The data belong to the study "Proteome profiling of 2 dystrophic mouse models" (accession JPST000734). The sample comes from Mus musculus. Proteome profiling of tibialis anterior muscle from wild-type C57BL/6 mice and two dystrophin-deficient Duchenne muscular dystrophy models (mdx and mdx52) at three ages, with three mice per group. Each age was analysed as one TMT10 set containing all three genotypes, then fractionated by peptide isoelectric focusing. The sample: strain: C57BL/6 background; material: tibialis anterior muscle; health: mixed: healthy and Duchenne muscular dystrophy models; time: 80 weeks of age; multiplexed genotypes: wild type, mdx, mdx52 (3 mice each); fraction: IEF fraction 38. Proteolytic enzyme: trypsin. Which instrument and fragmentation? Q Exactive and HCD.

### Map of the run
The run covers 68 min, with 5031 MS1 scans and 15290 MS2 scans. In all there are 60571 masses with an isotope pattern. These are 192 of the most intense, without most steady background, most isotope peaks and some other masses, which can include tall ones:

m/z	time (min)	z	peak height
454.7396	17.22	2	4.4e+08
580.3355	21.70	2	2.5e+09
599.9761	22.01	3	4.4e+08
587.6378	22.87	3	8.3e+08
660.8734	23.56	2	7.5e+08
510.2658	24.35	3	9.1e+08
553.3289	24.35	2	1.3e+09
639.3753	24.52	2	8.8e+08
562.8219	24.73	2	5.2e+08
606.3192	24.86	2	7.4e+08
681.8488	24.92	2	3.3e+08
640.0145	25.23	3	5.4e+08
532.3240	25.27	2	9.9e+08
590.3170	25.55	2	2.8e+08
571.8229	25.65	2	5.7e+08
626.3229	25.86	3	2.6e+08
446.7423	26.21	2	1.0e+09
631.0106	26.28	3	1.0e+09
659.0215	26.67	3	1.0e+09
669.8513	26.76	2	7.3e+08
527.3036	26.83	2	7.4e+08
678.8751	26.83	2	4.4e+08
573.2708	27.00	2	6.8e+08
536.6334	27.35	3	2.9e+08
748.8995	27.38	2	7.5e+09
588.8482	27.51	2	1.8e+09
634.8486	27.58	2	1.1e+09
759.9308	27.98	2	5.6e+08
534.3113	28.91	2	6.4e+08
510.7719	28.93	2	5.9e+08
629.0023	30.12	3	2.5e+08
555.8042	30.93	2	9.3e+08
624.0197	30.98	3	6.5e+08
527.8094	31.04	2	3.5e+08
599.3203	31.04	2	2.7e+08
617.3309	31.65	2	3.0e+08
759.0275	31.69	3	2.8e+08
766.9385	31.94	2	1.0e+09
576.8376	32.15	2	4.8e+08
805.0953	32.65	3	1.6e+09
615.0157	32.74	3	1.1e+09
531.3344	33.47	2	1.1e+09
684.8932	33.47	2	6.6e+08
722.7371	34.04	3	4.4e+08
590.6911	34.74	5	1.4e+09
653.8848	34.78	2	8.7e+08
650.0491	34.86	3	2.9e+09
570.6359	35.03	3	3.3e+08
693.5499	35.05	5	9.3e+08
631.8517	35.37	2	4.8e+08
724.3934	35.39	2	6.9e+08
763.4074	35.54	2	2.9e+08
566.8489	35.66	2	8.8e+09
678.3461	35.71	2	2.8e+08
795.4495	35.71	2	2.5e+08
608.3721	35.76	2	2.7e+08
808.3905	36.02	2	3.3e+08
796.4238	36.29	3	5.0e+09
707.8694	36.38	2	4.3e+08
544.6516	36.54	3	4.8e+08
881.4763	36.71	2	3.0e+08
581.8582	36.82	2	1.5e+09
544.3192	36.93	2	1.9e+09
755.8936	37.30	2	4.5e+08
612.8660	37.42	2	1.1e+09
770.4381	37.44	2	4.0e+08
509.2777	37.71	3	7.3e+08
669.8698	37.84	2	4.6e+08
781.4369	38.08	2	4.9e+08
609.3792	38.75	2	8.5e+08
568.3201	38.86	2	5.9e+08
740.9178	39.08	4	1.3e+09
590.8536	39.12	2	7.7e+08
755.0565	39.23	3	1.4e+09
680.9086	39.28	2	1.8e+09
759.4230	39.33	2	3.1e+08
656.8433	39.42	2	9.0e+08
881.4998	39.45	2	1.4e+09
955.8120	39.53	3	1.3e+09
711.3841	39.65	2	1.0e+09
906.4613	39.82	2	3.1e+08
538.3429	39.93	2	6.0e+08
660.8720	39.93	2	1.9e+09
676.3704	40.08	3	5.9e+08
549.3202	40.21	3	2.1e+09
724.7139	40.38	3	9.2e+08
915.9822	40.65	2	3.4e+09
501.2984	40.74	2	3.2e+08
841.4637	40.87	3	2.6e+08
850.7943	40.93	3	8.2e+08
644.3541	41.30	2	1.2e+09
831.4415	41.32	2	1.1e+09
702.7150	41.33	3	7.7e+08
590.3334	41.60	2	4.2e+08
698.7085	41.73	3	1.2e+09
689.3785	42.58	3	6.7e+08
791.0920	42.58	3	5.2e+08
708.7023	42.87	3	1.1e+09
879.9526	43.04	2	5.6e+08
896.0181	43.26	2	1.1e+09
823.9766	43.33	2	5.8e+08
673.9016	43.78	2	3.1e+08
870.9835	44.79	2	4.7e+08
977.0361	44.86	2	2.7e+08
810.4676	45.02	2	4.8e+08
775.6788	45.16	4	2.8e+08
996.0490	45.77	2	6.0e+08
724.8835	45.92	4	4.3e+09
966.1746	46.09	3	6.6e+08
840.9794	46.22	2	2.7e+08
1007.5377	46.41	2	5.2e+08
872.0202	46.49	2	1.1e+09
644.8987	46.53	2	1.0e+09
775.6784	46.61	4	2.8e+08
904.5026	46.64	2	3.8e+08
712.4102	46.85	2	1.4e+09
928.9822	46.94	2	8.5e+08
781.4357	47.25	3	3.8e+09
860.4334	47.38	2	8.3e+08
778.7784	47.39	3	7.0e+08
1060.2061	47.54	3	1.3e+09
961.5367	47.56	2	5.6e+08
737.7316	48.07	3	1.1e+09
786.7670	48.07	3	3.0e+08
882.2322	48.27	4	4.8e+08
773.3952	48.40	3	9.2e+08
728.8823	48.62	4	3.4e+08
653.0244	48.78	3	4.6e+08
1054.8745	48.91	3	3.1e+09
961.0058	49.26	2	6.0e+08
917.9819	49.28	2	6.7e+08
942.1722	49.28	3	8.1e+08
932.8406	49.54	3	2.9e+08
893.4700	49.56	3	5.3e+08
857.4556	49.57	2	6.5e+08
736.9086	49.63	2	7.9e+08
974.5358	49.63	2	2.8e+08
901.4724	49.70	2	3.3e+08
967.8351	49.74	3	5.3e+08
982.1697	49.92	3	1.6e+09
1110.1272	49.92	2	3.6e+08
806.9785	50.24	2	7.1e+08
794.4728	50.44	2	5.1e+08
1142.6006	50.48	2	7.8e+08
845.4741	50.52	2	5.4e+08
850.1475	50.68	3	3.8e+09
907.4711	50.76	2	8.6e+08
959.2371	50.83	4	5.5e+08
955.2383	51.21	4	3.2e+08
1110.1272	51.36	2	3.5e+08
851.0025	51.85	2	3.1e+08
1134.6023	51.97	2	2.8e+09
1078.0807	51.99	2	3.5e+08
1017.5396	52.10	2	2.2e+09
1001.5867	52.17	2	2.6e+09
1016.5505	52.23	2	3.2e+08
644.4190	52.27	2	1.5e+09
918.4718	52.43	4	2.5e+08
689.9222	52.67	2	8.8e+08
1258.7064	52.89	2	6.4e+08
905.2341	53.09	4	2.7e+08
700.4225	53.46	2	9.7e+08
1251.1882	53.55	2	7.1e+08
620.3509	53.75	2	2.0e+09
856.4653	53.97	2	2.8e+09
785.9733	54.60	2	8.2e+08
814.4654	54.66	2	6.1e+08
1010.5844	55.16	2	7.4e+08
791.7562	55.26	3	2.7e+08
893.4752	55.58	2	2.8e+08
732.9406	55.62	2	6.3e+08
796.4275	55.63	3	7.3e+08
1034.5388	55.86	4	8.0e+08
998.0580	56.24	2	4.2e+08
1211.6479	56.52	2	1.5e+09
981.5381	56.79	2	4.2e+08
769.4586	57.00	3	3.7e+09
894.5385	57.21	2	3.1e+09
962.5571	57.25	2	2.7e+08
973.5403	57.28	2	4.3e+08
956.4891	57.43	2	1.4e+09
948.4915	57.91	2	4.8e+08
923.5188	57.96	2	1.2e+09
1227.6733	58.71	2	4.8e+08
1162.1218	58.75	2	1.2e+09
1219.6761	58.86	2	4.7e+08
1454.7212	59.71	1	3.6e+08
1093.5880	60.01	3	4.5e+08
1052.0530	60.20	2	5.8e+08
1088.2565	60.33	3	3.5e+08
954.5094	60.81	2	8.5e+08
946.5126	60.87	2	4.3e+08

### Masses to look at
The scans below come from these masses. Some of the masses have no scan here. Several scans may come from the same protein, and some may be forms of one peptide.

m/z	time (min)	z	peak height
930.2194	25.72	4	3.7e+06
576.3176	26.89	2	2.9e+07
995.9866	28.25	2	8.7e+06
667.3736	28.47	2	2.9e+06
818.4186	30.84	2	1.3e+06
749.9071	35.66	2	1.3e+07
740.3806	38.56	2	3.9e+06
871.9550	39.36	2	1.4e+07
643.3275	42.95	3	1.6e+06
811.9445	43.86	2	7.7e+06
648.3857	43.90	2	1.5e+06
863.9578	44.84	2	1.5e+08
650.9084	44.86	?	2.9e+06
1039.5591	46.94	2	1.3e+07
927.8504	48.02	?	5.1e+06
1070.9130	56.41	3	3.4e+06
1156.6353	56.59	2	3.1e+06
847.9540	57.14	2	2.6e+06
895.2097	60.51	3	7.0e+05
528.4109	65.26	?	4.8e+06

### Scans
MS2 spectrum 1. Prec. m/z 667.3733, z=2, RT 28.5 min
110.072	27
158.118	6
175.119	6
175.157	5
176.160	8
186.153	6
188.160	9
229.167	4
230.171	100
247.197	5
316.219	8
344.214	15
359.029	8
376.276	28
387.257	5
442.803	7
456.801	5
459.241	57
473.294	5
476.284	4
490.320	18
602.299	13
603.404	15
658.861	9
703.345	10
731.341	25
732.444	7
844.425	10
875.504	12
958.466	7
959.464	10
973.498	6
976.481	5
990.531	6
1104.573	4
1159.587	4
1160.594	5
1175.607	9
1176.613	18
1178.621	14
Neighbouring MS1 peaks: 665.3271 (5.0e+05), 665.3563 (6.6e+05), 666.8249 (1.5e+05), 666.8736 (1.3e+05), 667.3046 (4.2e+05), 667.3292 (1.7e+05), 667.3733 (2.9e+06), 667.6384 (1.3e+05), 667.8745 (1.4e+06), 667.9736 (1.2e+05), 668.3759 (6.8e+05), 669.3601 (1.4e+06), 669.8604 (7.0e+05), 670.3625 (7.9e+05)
First choice: [TMT6plex]-NDE[Methyl]ELNK[TMT6plex]
Certainty: 90%
Protein: Histone H2A type 1-B (H2ac4, C0HKE1) (or a close relative)
Interpreted peaks:
110.072	27	?
158.118	6	?
175.119	6	?
175.157	5	?
176.160	8	?
186.153	6	?
188.160	9	?
229.167	4	?
230.171	100	intact tag
247.197	5	?
316.219	8	a1
344.214	15	b1
359.029	8	?
376.276	28	y1
387.257	5	?
442.803	7	?
456.801	5	?
459.241	57	b2
473.294	5	y2-NH3
476.284	4	?
490.320	18	y2
602.299	13	b3
603.404	15	y3
658.861	9	precursor-NH3++
703.345	10	a4
731.341	25	b4
732.444	7	y4
844.425	10	b5
875.504	12	y5
958.466	7	b6
959.464	10	?
973.498	6	y6-NH3
976.481	5	?
990.531	6	y6
1104.573	4	?
1159.587	4	?
1160.594	5	?
1175.607	9	?
1176.613	18	?
1178.621	14	?

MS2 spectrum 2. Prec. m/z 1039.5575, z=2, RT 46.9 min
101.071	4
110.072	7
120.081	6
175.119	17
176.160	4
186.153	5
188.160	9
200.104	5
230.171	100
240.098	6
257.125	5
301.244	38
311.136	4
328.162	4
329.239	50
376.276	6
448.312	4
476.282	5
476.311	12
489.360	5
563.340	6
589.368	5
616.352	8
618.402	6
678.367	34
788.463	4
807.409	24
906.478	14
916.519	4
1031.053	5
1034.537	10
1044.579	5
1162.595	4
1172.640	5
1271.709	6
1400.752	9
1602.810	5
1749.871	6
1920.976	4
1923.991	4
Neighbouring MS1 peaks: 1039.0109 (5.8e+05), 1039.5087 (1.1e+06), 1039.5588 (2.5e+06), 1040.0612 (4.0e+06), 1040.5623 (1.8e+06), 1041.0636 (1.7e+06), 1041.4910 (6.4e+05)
First choice: [TMT6plex]-VFSDEVQQQAQLSTIR
Certainty: 99%
Protein: Eukaryotic translation initiation factor 3 subunit L (Eif3l, Q8QZY1)
Interpreted peaks:
101.071	4	immonium Q
110.072	7	?
120.081	6	immonium F
175.119	17	y1
176.160	4	?
186.153	5	?
188.160	9	?
200.104	5	internal-QA
230.171	100	intact tag
240.098	6	?
257.125	5	internal-QQ
301.244	38	a1
311.136	4	?
328.162	4	internal-QQA
329.239	50	b1
376.276	6	?
448.312	4	a2
476.282	5	y4
476.311	12	b2
489.360	5	?
563.340	6	b3
589.368	5	y5
616.352	8	?
618.402	6	?
678.367	34	b4
788.463	4	y7
807.409	24	b5
906.478	14	b6
916.519	4	y8
1031.053	5	precursor-NH3++
1034.537	10	b7
1044.579	5	y9
1162.595	4	b8
1172.640	5	y10
1271.709	6	y11
1400.752	9	y12
1602.810	5	?
1749.871	6	y15
1920.976	4	?
1923.991	4	?

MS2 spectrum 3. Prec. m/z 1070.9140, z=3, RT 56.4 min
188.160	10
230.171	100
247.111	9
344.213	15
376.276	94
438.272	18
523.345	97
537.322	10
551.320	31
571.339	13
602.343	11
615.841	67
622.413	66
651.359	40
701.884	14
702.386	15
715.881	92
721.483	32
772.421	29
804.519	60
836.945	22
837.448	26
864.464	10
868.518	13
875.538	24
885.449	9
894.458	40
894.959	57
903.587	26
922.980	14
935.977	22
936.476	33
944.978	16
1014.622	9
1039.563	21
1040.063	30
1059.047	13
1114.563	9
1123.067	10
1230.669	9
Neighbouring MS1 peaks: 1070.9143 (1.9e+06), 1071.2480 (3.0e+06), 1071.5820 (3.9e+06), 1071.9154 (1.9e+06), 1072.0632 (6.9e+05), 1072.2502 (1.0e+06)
First choice: [TMT6plex]-SSK[TMT6plex]NPEEAELEDTLNQVM[Oxidation]VVFK[TMT6plex]
Certainty: 99%
Protein: Cullin-1 (Cul1, Q9WTX6)
Interpreted peaks:
188.160	10	?
230.171	100	intact tag
247.111	9	internal-VM[Oxidation]
344.213	15	?
376.276	94	y1
438.272	18	b4++
523.345	97	y2
537.322	10	?
551.320	31	b6++
571.339	13	?
602.343	11	?
615.841	67	b7++
622.413	66	y3
651.359	40	b8++
701.884	14	?
702.386	15	?
715.881	92	b9++
721.483	32	y4
772.421	29	b10++
804.519	60	y5-CH4SO
836.945	22	b11++
837.448	26	b11++ isotope
864.464	10	?
868.518	13	y5
875.538	24	b4
885.449	9	b12-H2O++
894.458	40	b12++
894.959	57	b12++ isotope
903.587	26	y6-CH4SO
922.980	14	?
935.977	22	b13-H2O++
936.476	33	b13-NH3++
944.978	16	b13++
1014.622	9	?
1039.563	21	?
1040.063	30	?
1059.047	13	?
1114.563	9	?
1123.067	10	?
1230.669	9	b7

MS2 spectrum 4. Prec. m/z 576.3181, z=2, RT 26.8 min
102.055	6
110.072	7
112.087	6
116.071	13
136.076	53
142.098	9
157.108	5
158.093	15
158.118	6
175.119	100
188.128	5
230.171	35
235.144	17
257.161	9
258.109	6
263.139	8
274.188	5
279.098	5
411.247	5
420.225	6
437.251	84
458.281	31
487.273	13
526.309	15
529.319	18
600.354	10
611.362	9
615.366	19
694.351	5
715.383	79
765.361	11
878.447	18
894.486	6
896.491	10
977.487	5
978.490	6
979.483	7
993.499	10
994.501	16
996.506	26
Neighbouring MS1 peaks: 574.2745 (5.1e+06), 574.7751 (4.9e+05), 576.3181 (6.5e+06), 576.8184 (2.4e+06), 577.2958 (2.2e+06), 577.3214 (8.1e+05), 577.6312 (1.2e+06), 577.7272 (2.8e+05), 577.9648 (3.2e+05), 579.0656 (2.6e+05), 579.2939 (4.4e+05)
First choice: [TMT6plex]-K[Succinyl]AADYVR
Certainty: 90%
Protein: Mitochondrial pyruvate carrier 1 (Mpc1, P63030)
Interpreted peaks:
102.055	6	?
110.072	7	?
112.087	6	immonium R-NH3
116.071	13	?
136.076	53	immonium Y
142.098	9	?
157.108	5	y1-H2O
158.093	15	y1-NH3
158.118	6	?
175.119	100	y1
188.128	5	?
230.171	35	intact tag
235.144	17	internal-YV-CO
257.161	9	y2-NH3
258.109	6	internal-AAD
263.139	8	internal-YV
274.188	5	y2
279.098	5	internal-DY
411.247	5	?
420.225	6	y3-NH3
437.251	84	y3
458.281	31	b1
487.273	13	?
526.309	15	?
529.319	18	b2
600.354	10	b3
611.362	9	?
615.366	19	?
694.351	5	y6
715.383	79	b4
765.361	11	?
878.447	18	b5
894.486	6	?
896.491	10	?
977.487	5	?
978.490	6	?
979.483	7	?
993.499	10	?
994.501	16	?
996.506	26	?

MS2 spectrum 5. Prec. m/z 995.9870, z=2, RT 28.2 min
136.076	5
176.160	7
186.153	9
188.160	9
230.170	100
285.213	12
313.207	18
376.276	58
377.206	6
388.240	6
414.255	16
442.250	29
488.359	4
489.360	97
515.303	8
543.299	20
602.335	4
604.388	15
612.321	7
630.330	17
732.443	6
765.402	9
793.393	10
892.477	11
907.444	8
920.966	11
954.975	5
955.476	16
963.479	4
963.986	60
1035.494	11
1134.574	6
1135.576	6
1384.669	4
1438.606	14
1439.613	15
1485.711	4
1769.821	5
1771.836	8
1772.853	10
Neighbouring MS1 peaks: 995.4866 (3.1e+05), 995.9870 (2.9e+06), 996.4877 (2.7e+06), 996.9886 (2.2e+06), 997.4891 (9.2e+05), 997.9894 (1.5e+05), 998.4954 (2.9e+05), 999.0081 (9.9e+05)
First choice: [TMT6plex]-M[Oxidation]ETSYNQC[Carbamidomethyl]QDLK[TMT6plex]
Certainty: 99%
Protein: CAP-Gly domain-containing linker protein 1 (Clip1, Q922J3)
Interpreted peaks:
136.076	5	immonium Y
176.160	7	?
186.153	9	?
188.160	9	?
230.170	100	intact tag
285.213	12	?
313.207	18	?
376.276	58	y1
377.206	6	b1
388.240	6	?
414.255	16	?
442.250	29	b2-CH4SO
488.359	4	?
489.360	97	y2
515.303	8	?
543.299	20	b3-CH4SO
602.335	4	?
604.388	15	y3
612.321	7	?
630.330	17	b4-CH4SO
732.443	6	y4
765.402	9	?
793.393	10	b5-CH4SO
892.477	11	y5
907.444	8	?
920.966	11	?
954.975	5	?
955.476	16	?
963.479	4	?
963.986	60	precursor-CH4SO++
1035.494	11	b7-CH4SO
1134.574	6	y7
1135.576	6	y7 isotope
1384.669	4	y9
1438.606	14	b10-CH4SO
1439.613	15	b10-CH4SO isotope
1485.711	4	y10
1769.821	5	?
1771.836	8	?
1772.853	10	?

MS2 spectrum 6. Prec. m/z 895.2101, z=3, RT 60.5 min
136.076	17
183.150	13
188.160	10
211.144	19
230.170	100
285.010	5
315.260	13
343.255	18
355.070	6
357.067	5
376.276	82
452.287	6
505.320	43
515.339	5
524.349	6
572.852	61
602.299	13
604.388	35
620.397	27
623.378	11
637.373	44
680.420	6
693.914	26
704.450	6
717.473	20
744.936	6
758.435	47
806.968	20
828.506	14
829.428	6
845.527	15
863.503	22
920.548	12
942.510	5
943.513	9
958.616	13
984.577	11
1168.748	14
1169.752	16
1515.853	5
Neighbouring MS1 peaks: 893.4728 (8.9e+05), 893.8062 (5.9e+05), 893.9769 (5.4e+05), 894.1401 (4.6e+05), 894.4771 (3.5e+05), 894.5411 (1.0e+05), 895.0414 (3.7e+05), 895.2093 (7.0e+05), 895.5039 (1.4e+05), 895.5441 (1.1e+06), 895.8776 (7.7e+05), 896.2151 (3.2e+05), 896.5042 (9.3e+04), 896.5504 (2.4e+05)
First choice: [TMT6plex]-LTEVK[TMT6plex]DELEPLLQLVEK[TMT6plex]
Certainty: 99%
Protein: Something about silencing protein 10 (Utp3, Q9JI13)
Interpreted peaks:
136.076	17	?
183.150	13	internal-PL-CO
188.160	10	?
211.144	19	internal-PL
230.170	100	intact tag
285.010	5	?
315.260	13	a1
343.255	18	b1
355.070	6	?
357.067	5	?
376.276	82	y1
452.287	6	internal-PLLQ
505.320	43	y2
515.339	5	b5++
524.349	6	?
572.852	61	b6++
602.299	13	?
604.388	35	y3
620.397	27	?
623.378	11	?
637.373	44	b7++
680.420	6	?
693.914	26	b8++
704.450	6	?
717.473	20	y4
744.936	6	?
758.435	47	b9++
806.968	20	b10++
828.506	14	y5-NH3
829.428	6	?
845.527	15	y5
863.503	22	b11++
920.548	12	?
942.510	5	?
943.513	9	?
958.616	13	y6
984.577	11	?
1168.748	14	y8
1169.752	16	y8 isotope
1515.853	5	b9

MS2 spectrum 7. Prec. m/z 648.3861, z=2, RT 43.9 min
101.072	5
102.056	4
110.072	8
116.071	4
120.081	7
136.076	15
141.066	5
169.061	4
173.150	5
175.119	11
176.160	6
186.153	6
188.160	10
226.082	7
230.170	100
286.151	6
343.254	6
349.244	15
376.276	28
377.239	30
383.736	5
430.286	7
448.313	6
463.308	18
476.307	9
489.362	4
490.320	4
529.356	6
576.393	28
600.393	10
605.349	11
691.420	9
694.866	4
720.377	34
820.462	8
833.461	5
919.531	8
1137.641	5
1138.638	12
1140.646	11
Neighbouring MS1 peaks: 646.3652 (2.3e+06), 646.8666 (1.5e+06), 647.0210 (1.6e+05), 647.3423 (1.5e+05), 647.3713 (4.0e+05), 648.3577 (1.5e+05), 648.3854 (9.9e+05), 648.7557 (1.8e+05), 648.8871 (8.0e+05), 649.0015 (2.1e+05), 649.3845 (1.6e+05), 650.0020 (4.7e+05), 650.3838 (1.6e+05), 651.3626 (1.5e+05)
First choice: [TMT6plex]-FVQ[Deamidated]DLSK[TMT6plex]
Certainty: 99%
Protein: UTP--glucose-1-phosphate uridylyltransferase (Ugp2, Q91ZJ5)
Interpreted peaks:
101.072	5	?
102.056	4	?
110.072	8	?
116.071	4	?
120.081	7	immonium F
136.076	15	?
141.066	5	?
169.061	4	?
173.150	5	?
175.119	11	?
176.160	6	?
186.153	6	?
188.160	10	?
226.082	7	?
230.170	100	intact tag
286.151	6	?
343.254	6	?
349.244	15	a1
376.276	28	y1
377.239	30	b1
383.736	5	?
430.286	7	?
448.313	6	a2
463.308	18	y2
476.307	9	b2
489.362	4	?
490.320	4	?
529.356	6	?
576.393	28	y3
600.393	10	?
605.349	11	b3
691.420	9	y4
694.866	4	?
720.377	34	b4
820.462	8	y5
833.461	5	b5
919.531	8	y6
1137.641	5	?
1138.638	12	?
1140.646	11	?

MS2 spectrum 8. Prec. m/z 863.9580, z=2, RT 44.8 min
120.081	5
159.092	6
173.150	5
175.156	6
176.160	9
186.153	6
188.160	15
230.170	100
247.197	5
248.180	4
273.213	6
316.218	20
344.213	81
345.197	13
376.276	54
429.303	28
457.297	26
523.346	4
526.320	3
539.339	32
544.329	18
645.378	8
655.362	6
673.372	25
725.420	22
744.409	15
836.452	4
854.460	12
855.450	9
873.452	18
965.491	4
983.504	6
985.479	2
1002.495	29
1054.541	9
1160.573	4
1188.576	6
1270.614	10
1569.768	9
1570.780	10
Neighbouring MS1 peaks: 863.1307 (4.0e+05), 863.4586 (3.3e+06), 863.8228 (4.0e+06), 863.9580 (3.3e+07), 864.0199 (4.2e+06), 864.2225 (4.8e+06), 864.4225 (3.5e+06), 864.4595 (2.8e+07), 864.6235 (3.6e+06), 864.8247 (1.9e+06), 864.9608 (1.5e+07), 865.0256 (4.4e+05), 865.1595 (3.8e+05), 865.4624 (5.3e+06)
First choice: [TMT6plex]-NISEAEEWYK[TMT6plex]
Certainty: 99%
Protein: Desmin (Des, P31001)
Interpreted peaks:
120.081	5	?
159.092	6	immonium W
173.150	5	?
175.156	6	?
176.160	9	?
186.153	6	?
188.160	15	?
230.170	100	intact tag
247.197	5	?
248.180	4	?
273.213	6	?
316.218	20	a1
344.213	81	b1
345.197	13	?
376.276	54	y1
429.303	28	a2
457.297	26	b2
523.346	4	?
526.320	3	b3-H2O
539.339	32	y2
544.329	18	b3
645.378	8	a4
655.362	6	b4-H2O
673.372	25	b4
725.420	22	y3
744.409	15	b5
836.452	4	y4-H2O
854.460	12	y4
855.450	9	precursor-NH3++
873.452	18	b6
965.491	4	y5-H2O
983.504	6	y5
985.479	2	?
1002.495	29	b7
1054.541	9	y6
1160.573	4	a8
1188.576	6	b8
1270.614	10	y8
1569.768	9	?
1570.780	10	?

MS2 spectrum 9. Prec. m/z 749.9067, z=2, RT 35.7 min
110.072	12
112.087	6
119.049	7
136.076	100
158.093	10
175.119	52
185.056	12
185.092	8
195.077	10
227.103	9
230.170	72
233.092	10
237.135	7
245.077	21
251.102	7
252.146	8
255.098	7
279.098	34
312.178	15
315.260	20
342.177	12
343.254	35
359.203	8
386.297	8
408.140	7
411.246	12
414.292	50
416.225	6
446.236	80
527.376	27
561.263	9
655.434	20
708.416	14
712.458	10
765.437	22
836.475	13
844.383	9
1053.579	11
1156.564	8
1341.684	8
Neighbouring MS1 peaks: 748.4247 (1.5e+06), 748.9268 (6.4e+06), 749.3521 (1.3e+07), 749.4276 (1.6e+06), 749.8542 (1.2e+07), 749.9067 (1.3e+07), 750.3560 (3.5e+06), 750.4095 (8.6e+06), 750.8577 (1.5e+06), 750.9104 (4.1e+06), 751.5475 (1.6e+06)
First choice: [TMT6plex]-LAIQGPEDSPSR
Certainty: 99%
Protein: Myeloid leukemia factor 2 (Mlf2, Q99KX1)
Interpreted peaks:
110.072	12	?
112.087	6	immonium R-NH3
119.049	7	?
136.076	100	?
158.093	10	y1-NH3
175.119	52	y1
185.056	12	?
185.092	8	internal-SP
195.077	10	?
227.103	9	internal-PE
230.170	72	intact tag
233.092	10	?
237.135	7	?
245.077	21	internal-ED
251.102	7	?
252.146	8	?
255.098	7	?
279.098	34	?
312.178	15	?
315.260	20	a1
342.177	12	y3-NH3
343.254	35	b1
359.203	8	y3
386.297	8	a2
408.140	7	?
411.246	12	?
414.292	50	b2
416.225	6	?
446.236	80	y4
527.376	27	b3
561.263	9	y5
655.434	20	b4
708.416	14	?
712.458	10	b5
765.437	22	?
836.475	13	?
844.383	9	y8
1053.579	11	b8
1156.564	8	y11
1341.684	8	?

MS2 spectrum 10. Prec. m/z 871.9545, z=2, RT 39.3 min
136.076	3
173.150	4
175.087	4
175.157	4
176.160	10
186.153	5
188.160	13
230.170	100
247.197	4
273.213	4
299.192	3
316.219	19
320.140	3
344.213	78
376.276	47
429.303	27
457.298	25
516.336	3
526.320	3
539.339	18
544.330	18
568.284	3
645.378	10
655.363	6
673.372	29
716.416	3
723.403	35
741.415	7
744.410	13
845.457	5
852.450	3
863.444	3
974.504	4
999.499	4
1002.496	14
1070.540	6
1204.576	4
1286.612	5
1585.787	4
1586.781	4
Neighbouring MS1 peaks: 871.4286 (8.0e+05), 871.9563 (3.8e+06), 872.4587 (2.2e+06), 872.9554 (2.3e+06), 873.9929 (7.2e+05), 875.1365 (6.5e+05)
Against scan 8, the neutral mass is about 15.99 Da heavier. Recurring here: that scan's b1, b2, b3, b4, b5, b7, y1 and y2. Moved by the same mass: scan 8's b8 to 1204.58, y3 to 741.42, y5 to 999.50, y6 to 1070.54, y8 to 1286.61.
First choice: [TMT6plex]-NISEAEEW[Oxidation]YK[TMT6plex]
Certainty: 90%
Protein: Desmin (Des, P31001)
Interpreted peaks:
136.076	3	immonium Y
173.150	4	?
175.087	4	?
175.157	4	?
176.160	10	?
186.153	5	?
188.160	13	?
230.170	100	intact tag
247.197	4	?
273.213	4	?
299.192	3	?
316.219	19	a1
320.140	3	?
344.213	78	b1
376.276	47	y1
429.303	27	a2
457.298	25	b2
516.336	3	a3
526.320	3	b3-H2O
539.339	18	y2
544.330	18	b3
568.284	3	?
645.378	10	a4
655.363	6	b4-H2O
673.372	29	b4
716.416	3	a5
723.403	35	y3-H2O
741.415	7	y3
744.410	13	b5
845.457	5	?
852.450	3	y4-H2O
863.444	3	precursor-NH3++
974.504	4	a7
999.499	4	y5
1002.496	14	b7
1070.540	6	y6
1204.576	4	b8
1286.612	5	y8
1585.787	4	?
1586.781	4	?

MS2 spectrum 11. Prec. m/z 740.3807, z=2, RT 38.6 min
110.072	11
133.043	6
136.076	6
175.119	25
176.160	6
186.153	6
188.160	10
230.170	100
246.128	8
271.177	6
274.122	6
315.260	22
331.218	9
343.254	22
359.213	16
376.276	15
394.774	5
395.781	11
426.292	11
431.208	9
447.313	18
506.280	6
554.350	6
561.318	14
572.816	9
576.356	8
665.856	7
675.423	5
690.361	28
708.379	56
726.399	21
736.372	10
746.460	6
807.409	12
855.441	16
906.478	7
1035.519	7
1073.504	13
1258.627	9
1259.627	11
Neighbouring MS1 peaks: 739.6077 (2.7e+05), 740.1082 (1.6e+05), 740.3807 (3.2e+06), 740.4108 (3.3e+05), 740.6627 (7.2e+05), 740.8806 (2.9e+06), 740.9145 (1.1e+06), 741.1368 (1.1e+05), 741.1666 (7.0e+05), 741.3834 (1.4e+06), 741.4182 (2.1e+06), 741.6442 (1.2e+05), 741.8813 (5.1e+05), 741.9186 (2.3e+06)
First choice: [TMT6plex]-LM[Oxidation]QGDEIC[Carbamidomethyl]LR
Certainty: 90%
Protein: Regulator of nonsense transcripts 1 (Upf1, Q9EPU0)
Interpreted peaks:
110.072	11	?
133.043	6	immonium C(cam)
136.076	6	?
175.119	25	y1
176.160	6	?
186.153	6	?
188.160	10	?
230.170	100	intact tag
246.128	8	?
271.177	6	y2-NH3
274.122	6	?
315.260	22	a1
331.218	9	?
343.254	22	b1
359.213	16	?
376.276	15	?
394.774	5	?
395.781	11	?
426.292	11	b2-CH4SO
431.208	9	y3-NH3
447.313	18	?
506.280	6	?
554.350	6	b3-CH4SO
561.318	14	y4
572.816	9	?
576.356	8	?
665.856	7	?
675.423	5	?
690.361	28	y5
708.379	56	precursor-CH4SO++
726.399	21	b5-CH4SO
736.372	10	?
746.460	6	?
807.409	12	?
855.441	16	b6-CH4SO
906.478	7	?
1035.519	7	?
1073.504	13	y9-CH4SO
1258.627	9	?
1259.627	11	?

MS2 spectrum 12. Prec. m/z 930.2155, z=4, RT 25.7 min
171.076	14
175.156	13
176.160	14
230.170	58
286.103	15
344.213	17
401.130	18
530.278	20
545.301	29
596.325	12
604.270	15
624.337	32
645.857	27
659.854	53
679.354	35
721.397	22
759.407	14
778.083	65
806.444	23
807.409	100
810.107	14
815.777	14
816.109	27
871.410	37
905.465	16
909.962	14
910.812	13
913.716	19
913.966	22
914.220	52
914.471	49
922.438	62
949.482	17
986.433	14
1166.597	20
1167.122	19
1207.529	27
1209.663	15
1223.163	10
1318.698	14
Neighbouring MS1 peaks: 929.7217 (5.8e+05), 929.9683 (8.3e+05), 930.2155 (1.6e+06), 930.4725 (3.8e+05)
First choice: none found

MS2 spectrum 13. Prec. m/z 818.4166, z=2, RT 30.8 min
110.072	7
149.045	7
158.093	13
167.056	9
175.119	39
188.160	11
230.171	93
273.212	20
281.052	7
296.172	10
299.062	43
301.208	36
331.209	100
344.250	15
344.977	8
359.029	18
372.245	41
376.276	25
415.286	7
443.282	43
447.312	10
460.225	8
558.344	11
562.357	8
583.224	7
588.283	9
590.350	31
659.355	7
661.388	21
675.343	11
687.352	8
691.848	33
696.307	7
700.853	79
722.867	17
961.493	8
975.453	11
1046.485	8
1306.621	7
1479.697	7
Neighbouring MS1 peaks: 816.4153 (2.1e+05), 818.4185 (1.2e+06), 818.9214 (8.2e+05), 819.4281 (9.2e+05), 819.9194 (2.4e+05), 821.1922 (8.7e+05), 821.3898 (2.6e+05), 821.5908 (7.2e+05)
First choice: [TMT6plex]-AAAFAGGGEGATDGVR
Certainty: 99%
Protein: Trophoblast glycoprotein-like (Tpbgl, Q8C013)
Interpreted peaks:
110.072	7	?
149.045	7	?
158.093	13	y1-NH3
167.056	9	?
175.119	39	y1
188.160	11	?
230.171	93	intact tag
273.212	20	a1
281.052	7	?
296.172	10	?
299.062	43	?
301.208	36	b1
331.209	100	y3
344.250	15	a2
344.977	8	?
359.029	18	?
372.245	41	b2
376.276	25	?
415.286	7	a3
443.282	43	b3
447.312	10	?
460.225	8	?
558.344	11	?
562.357	8	a4
583.224	7	?
588.283	9	?
590.350	31	b4
659.355	7	?
661.388	21	b5
675.343	11	y7
687.352	8	?
691.848	33	?
696.307	7	?
700.853	79	?
722.867	17	?
961.493	8	b9
975.453	11	y11
1046.485	8	y12
1306.621	7	?
1479.697	7	?

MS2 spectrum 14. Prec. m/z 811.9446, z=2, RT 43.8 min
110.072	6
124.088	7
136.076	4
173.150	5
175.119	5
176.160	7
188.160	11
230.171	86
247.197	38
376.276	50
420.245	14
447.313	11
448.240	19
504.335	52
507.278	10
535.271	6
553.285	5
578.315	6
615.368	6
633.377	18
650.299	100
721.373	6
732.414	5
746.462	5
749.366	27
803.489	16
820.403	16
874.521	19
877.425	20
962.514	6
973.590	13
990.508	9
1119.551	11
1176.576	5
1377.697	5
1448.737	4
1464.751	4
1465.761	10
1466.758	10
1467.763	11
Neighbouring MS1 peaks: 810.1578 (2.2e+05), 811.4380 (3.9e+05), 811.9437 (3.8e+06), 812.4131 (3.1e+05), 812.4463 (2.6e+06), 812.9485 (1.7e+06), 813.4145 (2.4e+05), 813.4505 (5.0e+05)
First choice: [TMT6plex]-W[Dioxidation]SDVAGLEGAK[TMT6plex]
Certainty: 90%
Protein: Vacuolar protein sorting-associated protein 4B (Vps4b, P46467)
Interpreted peaks:
110.072	6	?
124.088	7	?
136.076	4	?
173.150	5	?
175.119	5	?
176.160	7	?
188.160	11	?
230.171	86	intact tag
247.197	38	?
376.276	50	y1
420.245	14	a1
447.313	11	y2
448.240	19	b1
504.335	52	y3
507.278	10	a2
535.271	6	b2
553.285	5	?
578.315	6	?
615.368	6	y4-H2O
633.377	18	y4
650.299	100	b3
721.373	6	a4
732.414	5	?
746.462	5	y5
749.366	27	b4
803.489	16	y6
820.403	16	b5
874.521	19	y7
877.425	20	b6
962.514	6	a7
973.590	13	y8
990.508	9	b7
1119.551	11	b8
1176.576	5	b9
1377.697	5	?
1448.737	4	?
1464.751	4	?
1465.761	10	?
1466.758	10	?
1467.763	11	?

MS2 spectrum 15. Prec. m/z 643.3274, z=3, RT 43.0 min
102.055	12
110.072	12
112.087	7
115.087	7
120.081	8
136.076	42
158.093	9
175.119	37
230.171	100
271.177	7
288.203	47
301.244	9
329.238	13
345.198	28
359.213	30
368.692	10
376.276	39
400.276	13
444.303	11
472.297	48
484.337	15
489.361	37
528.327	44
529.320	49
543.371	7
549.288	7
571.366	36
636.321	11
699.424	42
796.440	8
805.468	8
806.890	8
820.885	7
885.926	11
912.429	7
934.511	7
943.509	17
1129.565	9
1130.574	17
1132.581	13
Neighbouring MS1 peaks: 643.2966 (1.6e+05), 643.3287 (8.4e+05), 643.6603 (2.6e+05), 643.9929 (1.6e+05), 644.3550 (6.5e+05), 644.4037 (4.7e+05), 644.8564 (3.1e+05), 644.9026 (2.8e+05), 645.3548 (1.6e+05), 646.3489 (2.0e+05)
First choice: [TMT6plex]-VAELYEEEM[Dioxidation]RELR
Certainty: 85%
Next best: none of these 15%
Protein: Desmin (Des, P31001)
Interpreted peaks:
102.055	12	immonium E
110.072	12	?
112.087	7	immonium R-NH3
115.087	7	?
120.081	8	?
136.076	42	immonium Y
158.093	9	y1-NH3
175.119	37	y1
230.171	100	intact tag
271.177	7	y2-NH3
288.203	47	y2
301.244	9	a1
329.238	13	b1
345.198	28	?
359.213	30	?
368.692	10	y5++
376.276	39	?
400.276	13	b2
444.303	11	?
472.297	48	?
484.337	15	?
489.361	37	?
528.327	44	?
529.320	49	b3
543.371	7	?
549.288	7	?
571.366	36	?
636.321	11	?
699.424	42	?
796.440	8	?
805.468	8	b5
806.890	8	?
820.885	7	b11++
885.926	11	?
912.429	7	?
934.511	7	b6
943.509	17	?
1129.565	9	?
1130.574	17	?
1132.581	13	?

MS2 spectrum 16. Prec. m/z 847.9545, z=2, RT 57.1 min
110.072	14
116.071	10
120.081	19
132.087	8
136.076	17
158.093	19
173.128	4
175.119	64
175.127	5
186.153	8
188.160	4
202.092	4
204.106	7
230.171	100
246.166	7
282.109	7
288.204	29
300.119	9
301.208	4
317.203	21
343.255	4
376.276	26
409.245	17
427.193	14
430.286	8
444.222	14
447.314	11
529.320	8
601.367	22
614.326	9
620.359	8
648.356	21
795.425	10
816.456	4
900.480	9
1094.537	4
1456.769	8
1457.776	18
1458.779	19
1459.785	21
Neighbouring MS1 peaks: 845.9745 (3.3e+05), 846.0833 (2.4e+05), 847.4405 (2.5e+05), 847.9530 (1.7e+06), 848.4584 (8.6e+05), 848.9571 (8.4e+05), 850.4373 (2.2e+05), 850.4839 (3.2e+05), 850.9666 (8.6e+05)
First choice: [TMT6plex]-SLW[Dioxidation]FPSDLAELR
Certainty: 90%
Protein: Transmembrane protein 41A (Tmem41a, Q9D8U2)
Interpreted peaks:
110.072	14	?
116.071	10	?
120.081	19	immonium F
132.087	8	?
136.076	17	?
158.093	19	y1-NH3
173.128	4	?
175.119	64	y1
175.127	5	?
186.153	8	?
188.160	4	?
202.092	4	?
204.106	7	?
230.171	100	intact tag
246.166	7	?
282.109	7	internal-PSD-H2O
288.204	29	y2
300.119	9	internal-PSD
301.208	4	?
317.203	21	b1
343.255	4	?
376.276	26	?
409.245	17	?
427.193	14	?
430.286	8	b2
444.222	14	?
447.314	11	?
529.320	8	?
601.367	22	y5
614.326	9	?
620.359	8	a3
648.356	21	b3
795.425	10	b4
816.456	4	?
900.480	9	y8
1094.537	4	b7
1456.769	8	?
1457.776	18	?
1458.779	19	?
1459.785	21	?

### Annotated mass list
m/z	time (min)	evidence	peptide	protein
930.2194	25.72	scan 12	not assigned	-
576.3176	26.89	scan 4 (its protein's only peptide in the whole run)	[TMT6plex]-K[Succinyl]AADYVR	Mpc1 (rests on one peptide)
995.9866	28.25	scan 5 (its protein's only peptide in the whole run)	[TMT6plex]-M[Oxidation]ETSYNQC[Carbamidomethyl]QDLK[TMT6plex]	Clip1 (rests on one peptide)
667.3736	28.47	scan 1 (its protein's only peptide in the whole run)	[TMT6plex]-NDE[Methyl]ELNK[TMT6plex]	H2ac4 (or a close relative) (rests on one peptide)
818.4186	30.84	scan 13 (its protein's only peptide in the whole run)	[TMT6plex]-AAAFAGGGEGATDGVR	Tpbgl (rests on one peptide)
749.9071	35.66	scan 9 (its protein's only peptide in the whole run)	[TMT6plex]-LAIQGPEDSPSR	Mlf2 (rests on one peptide)
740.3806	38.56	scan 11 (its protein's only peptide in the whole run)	[TMT6plex]-LM[Oxidation]QGDEIC[Carbamidomethyl]LR	Upf1 (rests on one peptide)
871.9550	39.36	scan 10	[TMT6plex]-NISEAEEW[Oxidation]YK[TMT6plex]	Des
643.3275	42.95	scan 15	[TMT6plex]-VAELYEEEM[Dioxidation]RELR	Des
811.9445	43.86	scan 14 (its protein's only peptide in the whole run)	[TMT6plex]-W[Dioxidation]SDVAGLEGAK[TMT6plex]	Vps4b (rests on one peptide)
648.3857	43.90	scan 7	[TMT6plex]-FVQ[Deamidated]DLSK[TMT6plex]	Ugp2
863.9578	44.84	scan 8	[TMT6plex]-NISEAEEWYK[TMT6plex]	Des
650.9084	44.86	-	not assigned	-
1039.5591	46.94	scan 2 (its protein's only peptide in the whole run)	[TMT6plex]-VFSDEVQQQAQLSTIR	Eif3l (rests on one peptide)
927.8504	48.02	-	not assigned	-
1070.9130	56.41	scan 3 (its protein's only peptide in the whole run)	[TMT6plex]-SSK[TMT6plex]NPEEAELEDTLNQVM[Oxidation]VVFK[TMT6plex]	Cul1 (rests on one peptide)
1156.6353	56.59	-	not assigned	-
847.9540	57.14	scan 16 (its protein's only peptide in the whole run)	[TMT6plex]-SLW[Dioxidation]FPSDLAELR	Tmem41a (rests on one peptide)
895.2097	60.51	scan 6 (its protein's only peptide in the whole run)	[TMT6plex]-LTEVK[TMT6plex]DELEPLLQLVEK[TMT6plex]	Utp3 (rests on one peptide)
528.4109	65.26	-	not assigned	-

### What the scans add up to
- Scans 8, 10 and 15: 2 peptides of Desmin (Des, P31001). These scans cover residues 150-162 and 287-296 of its 469 residues.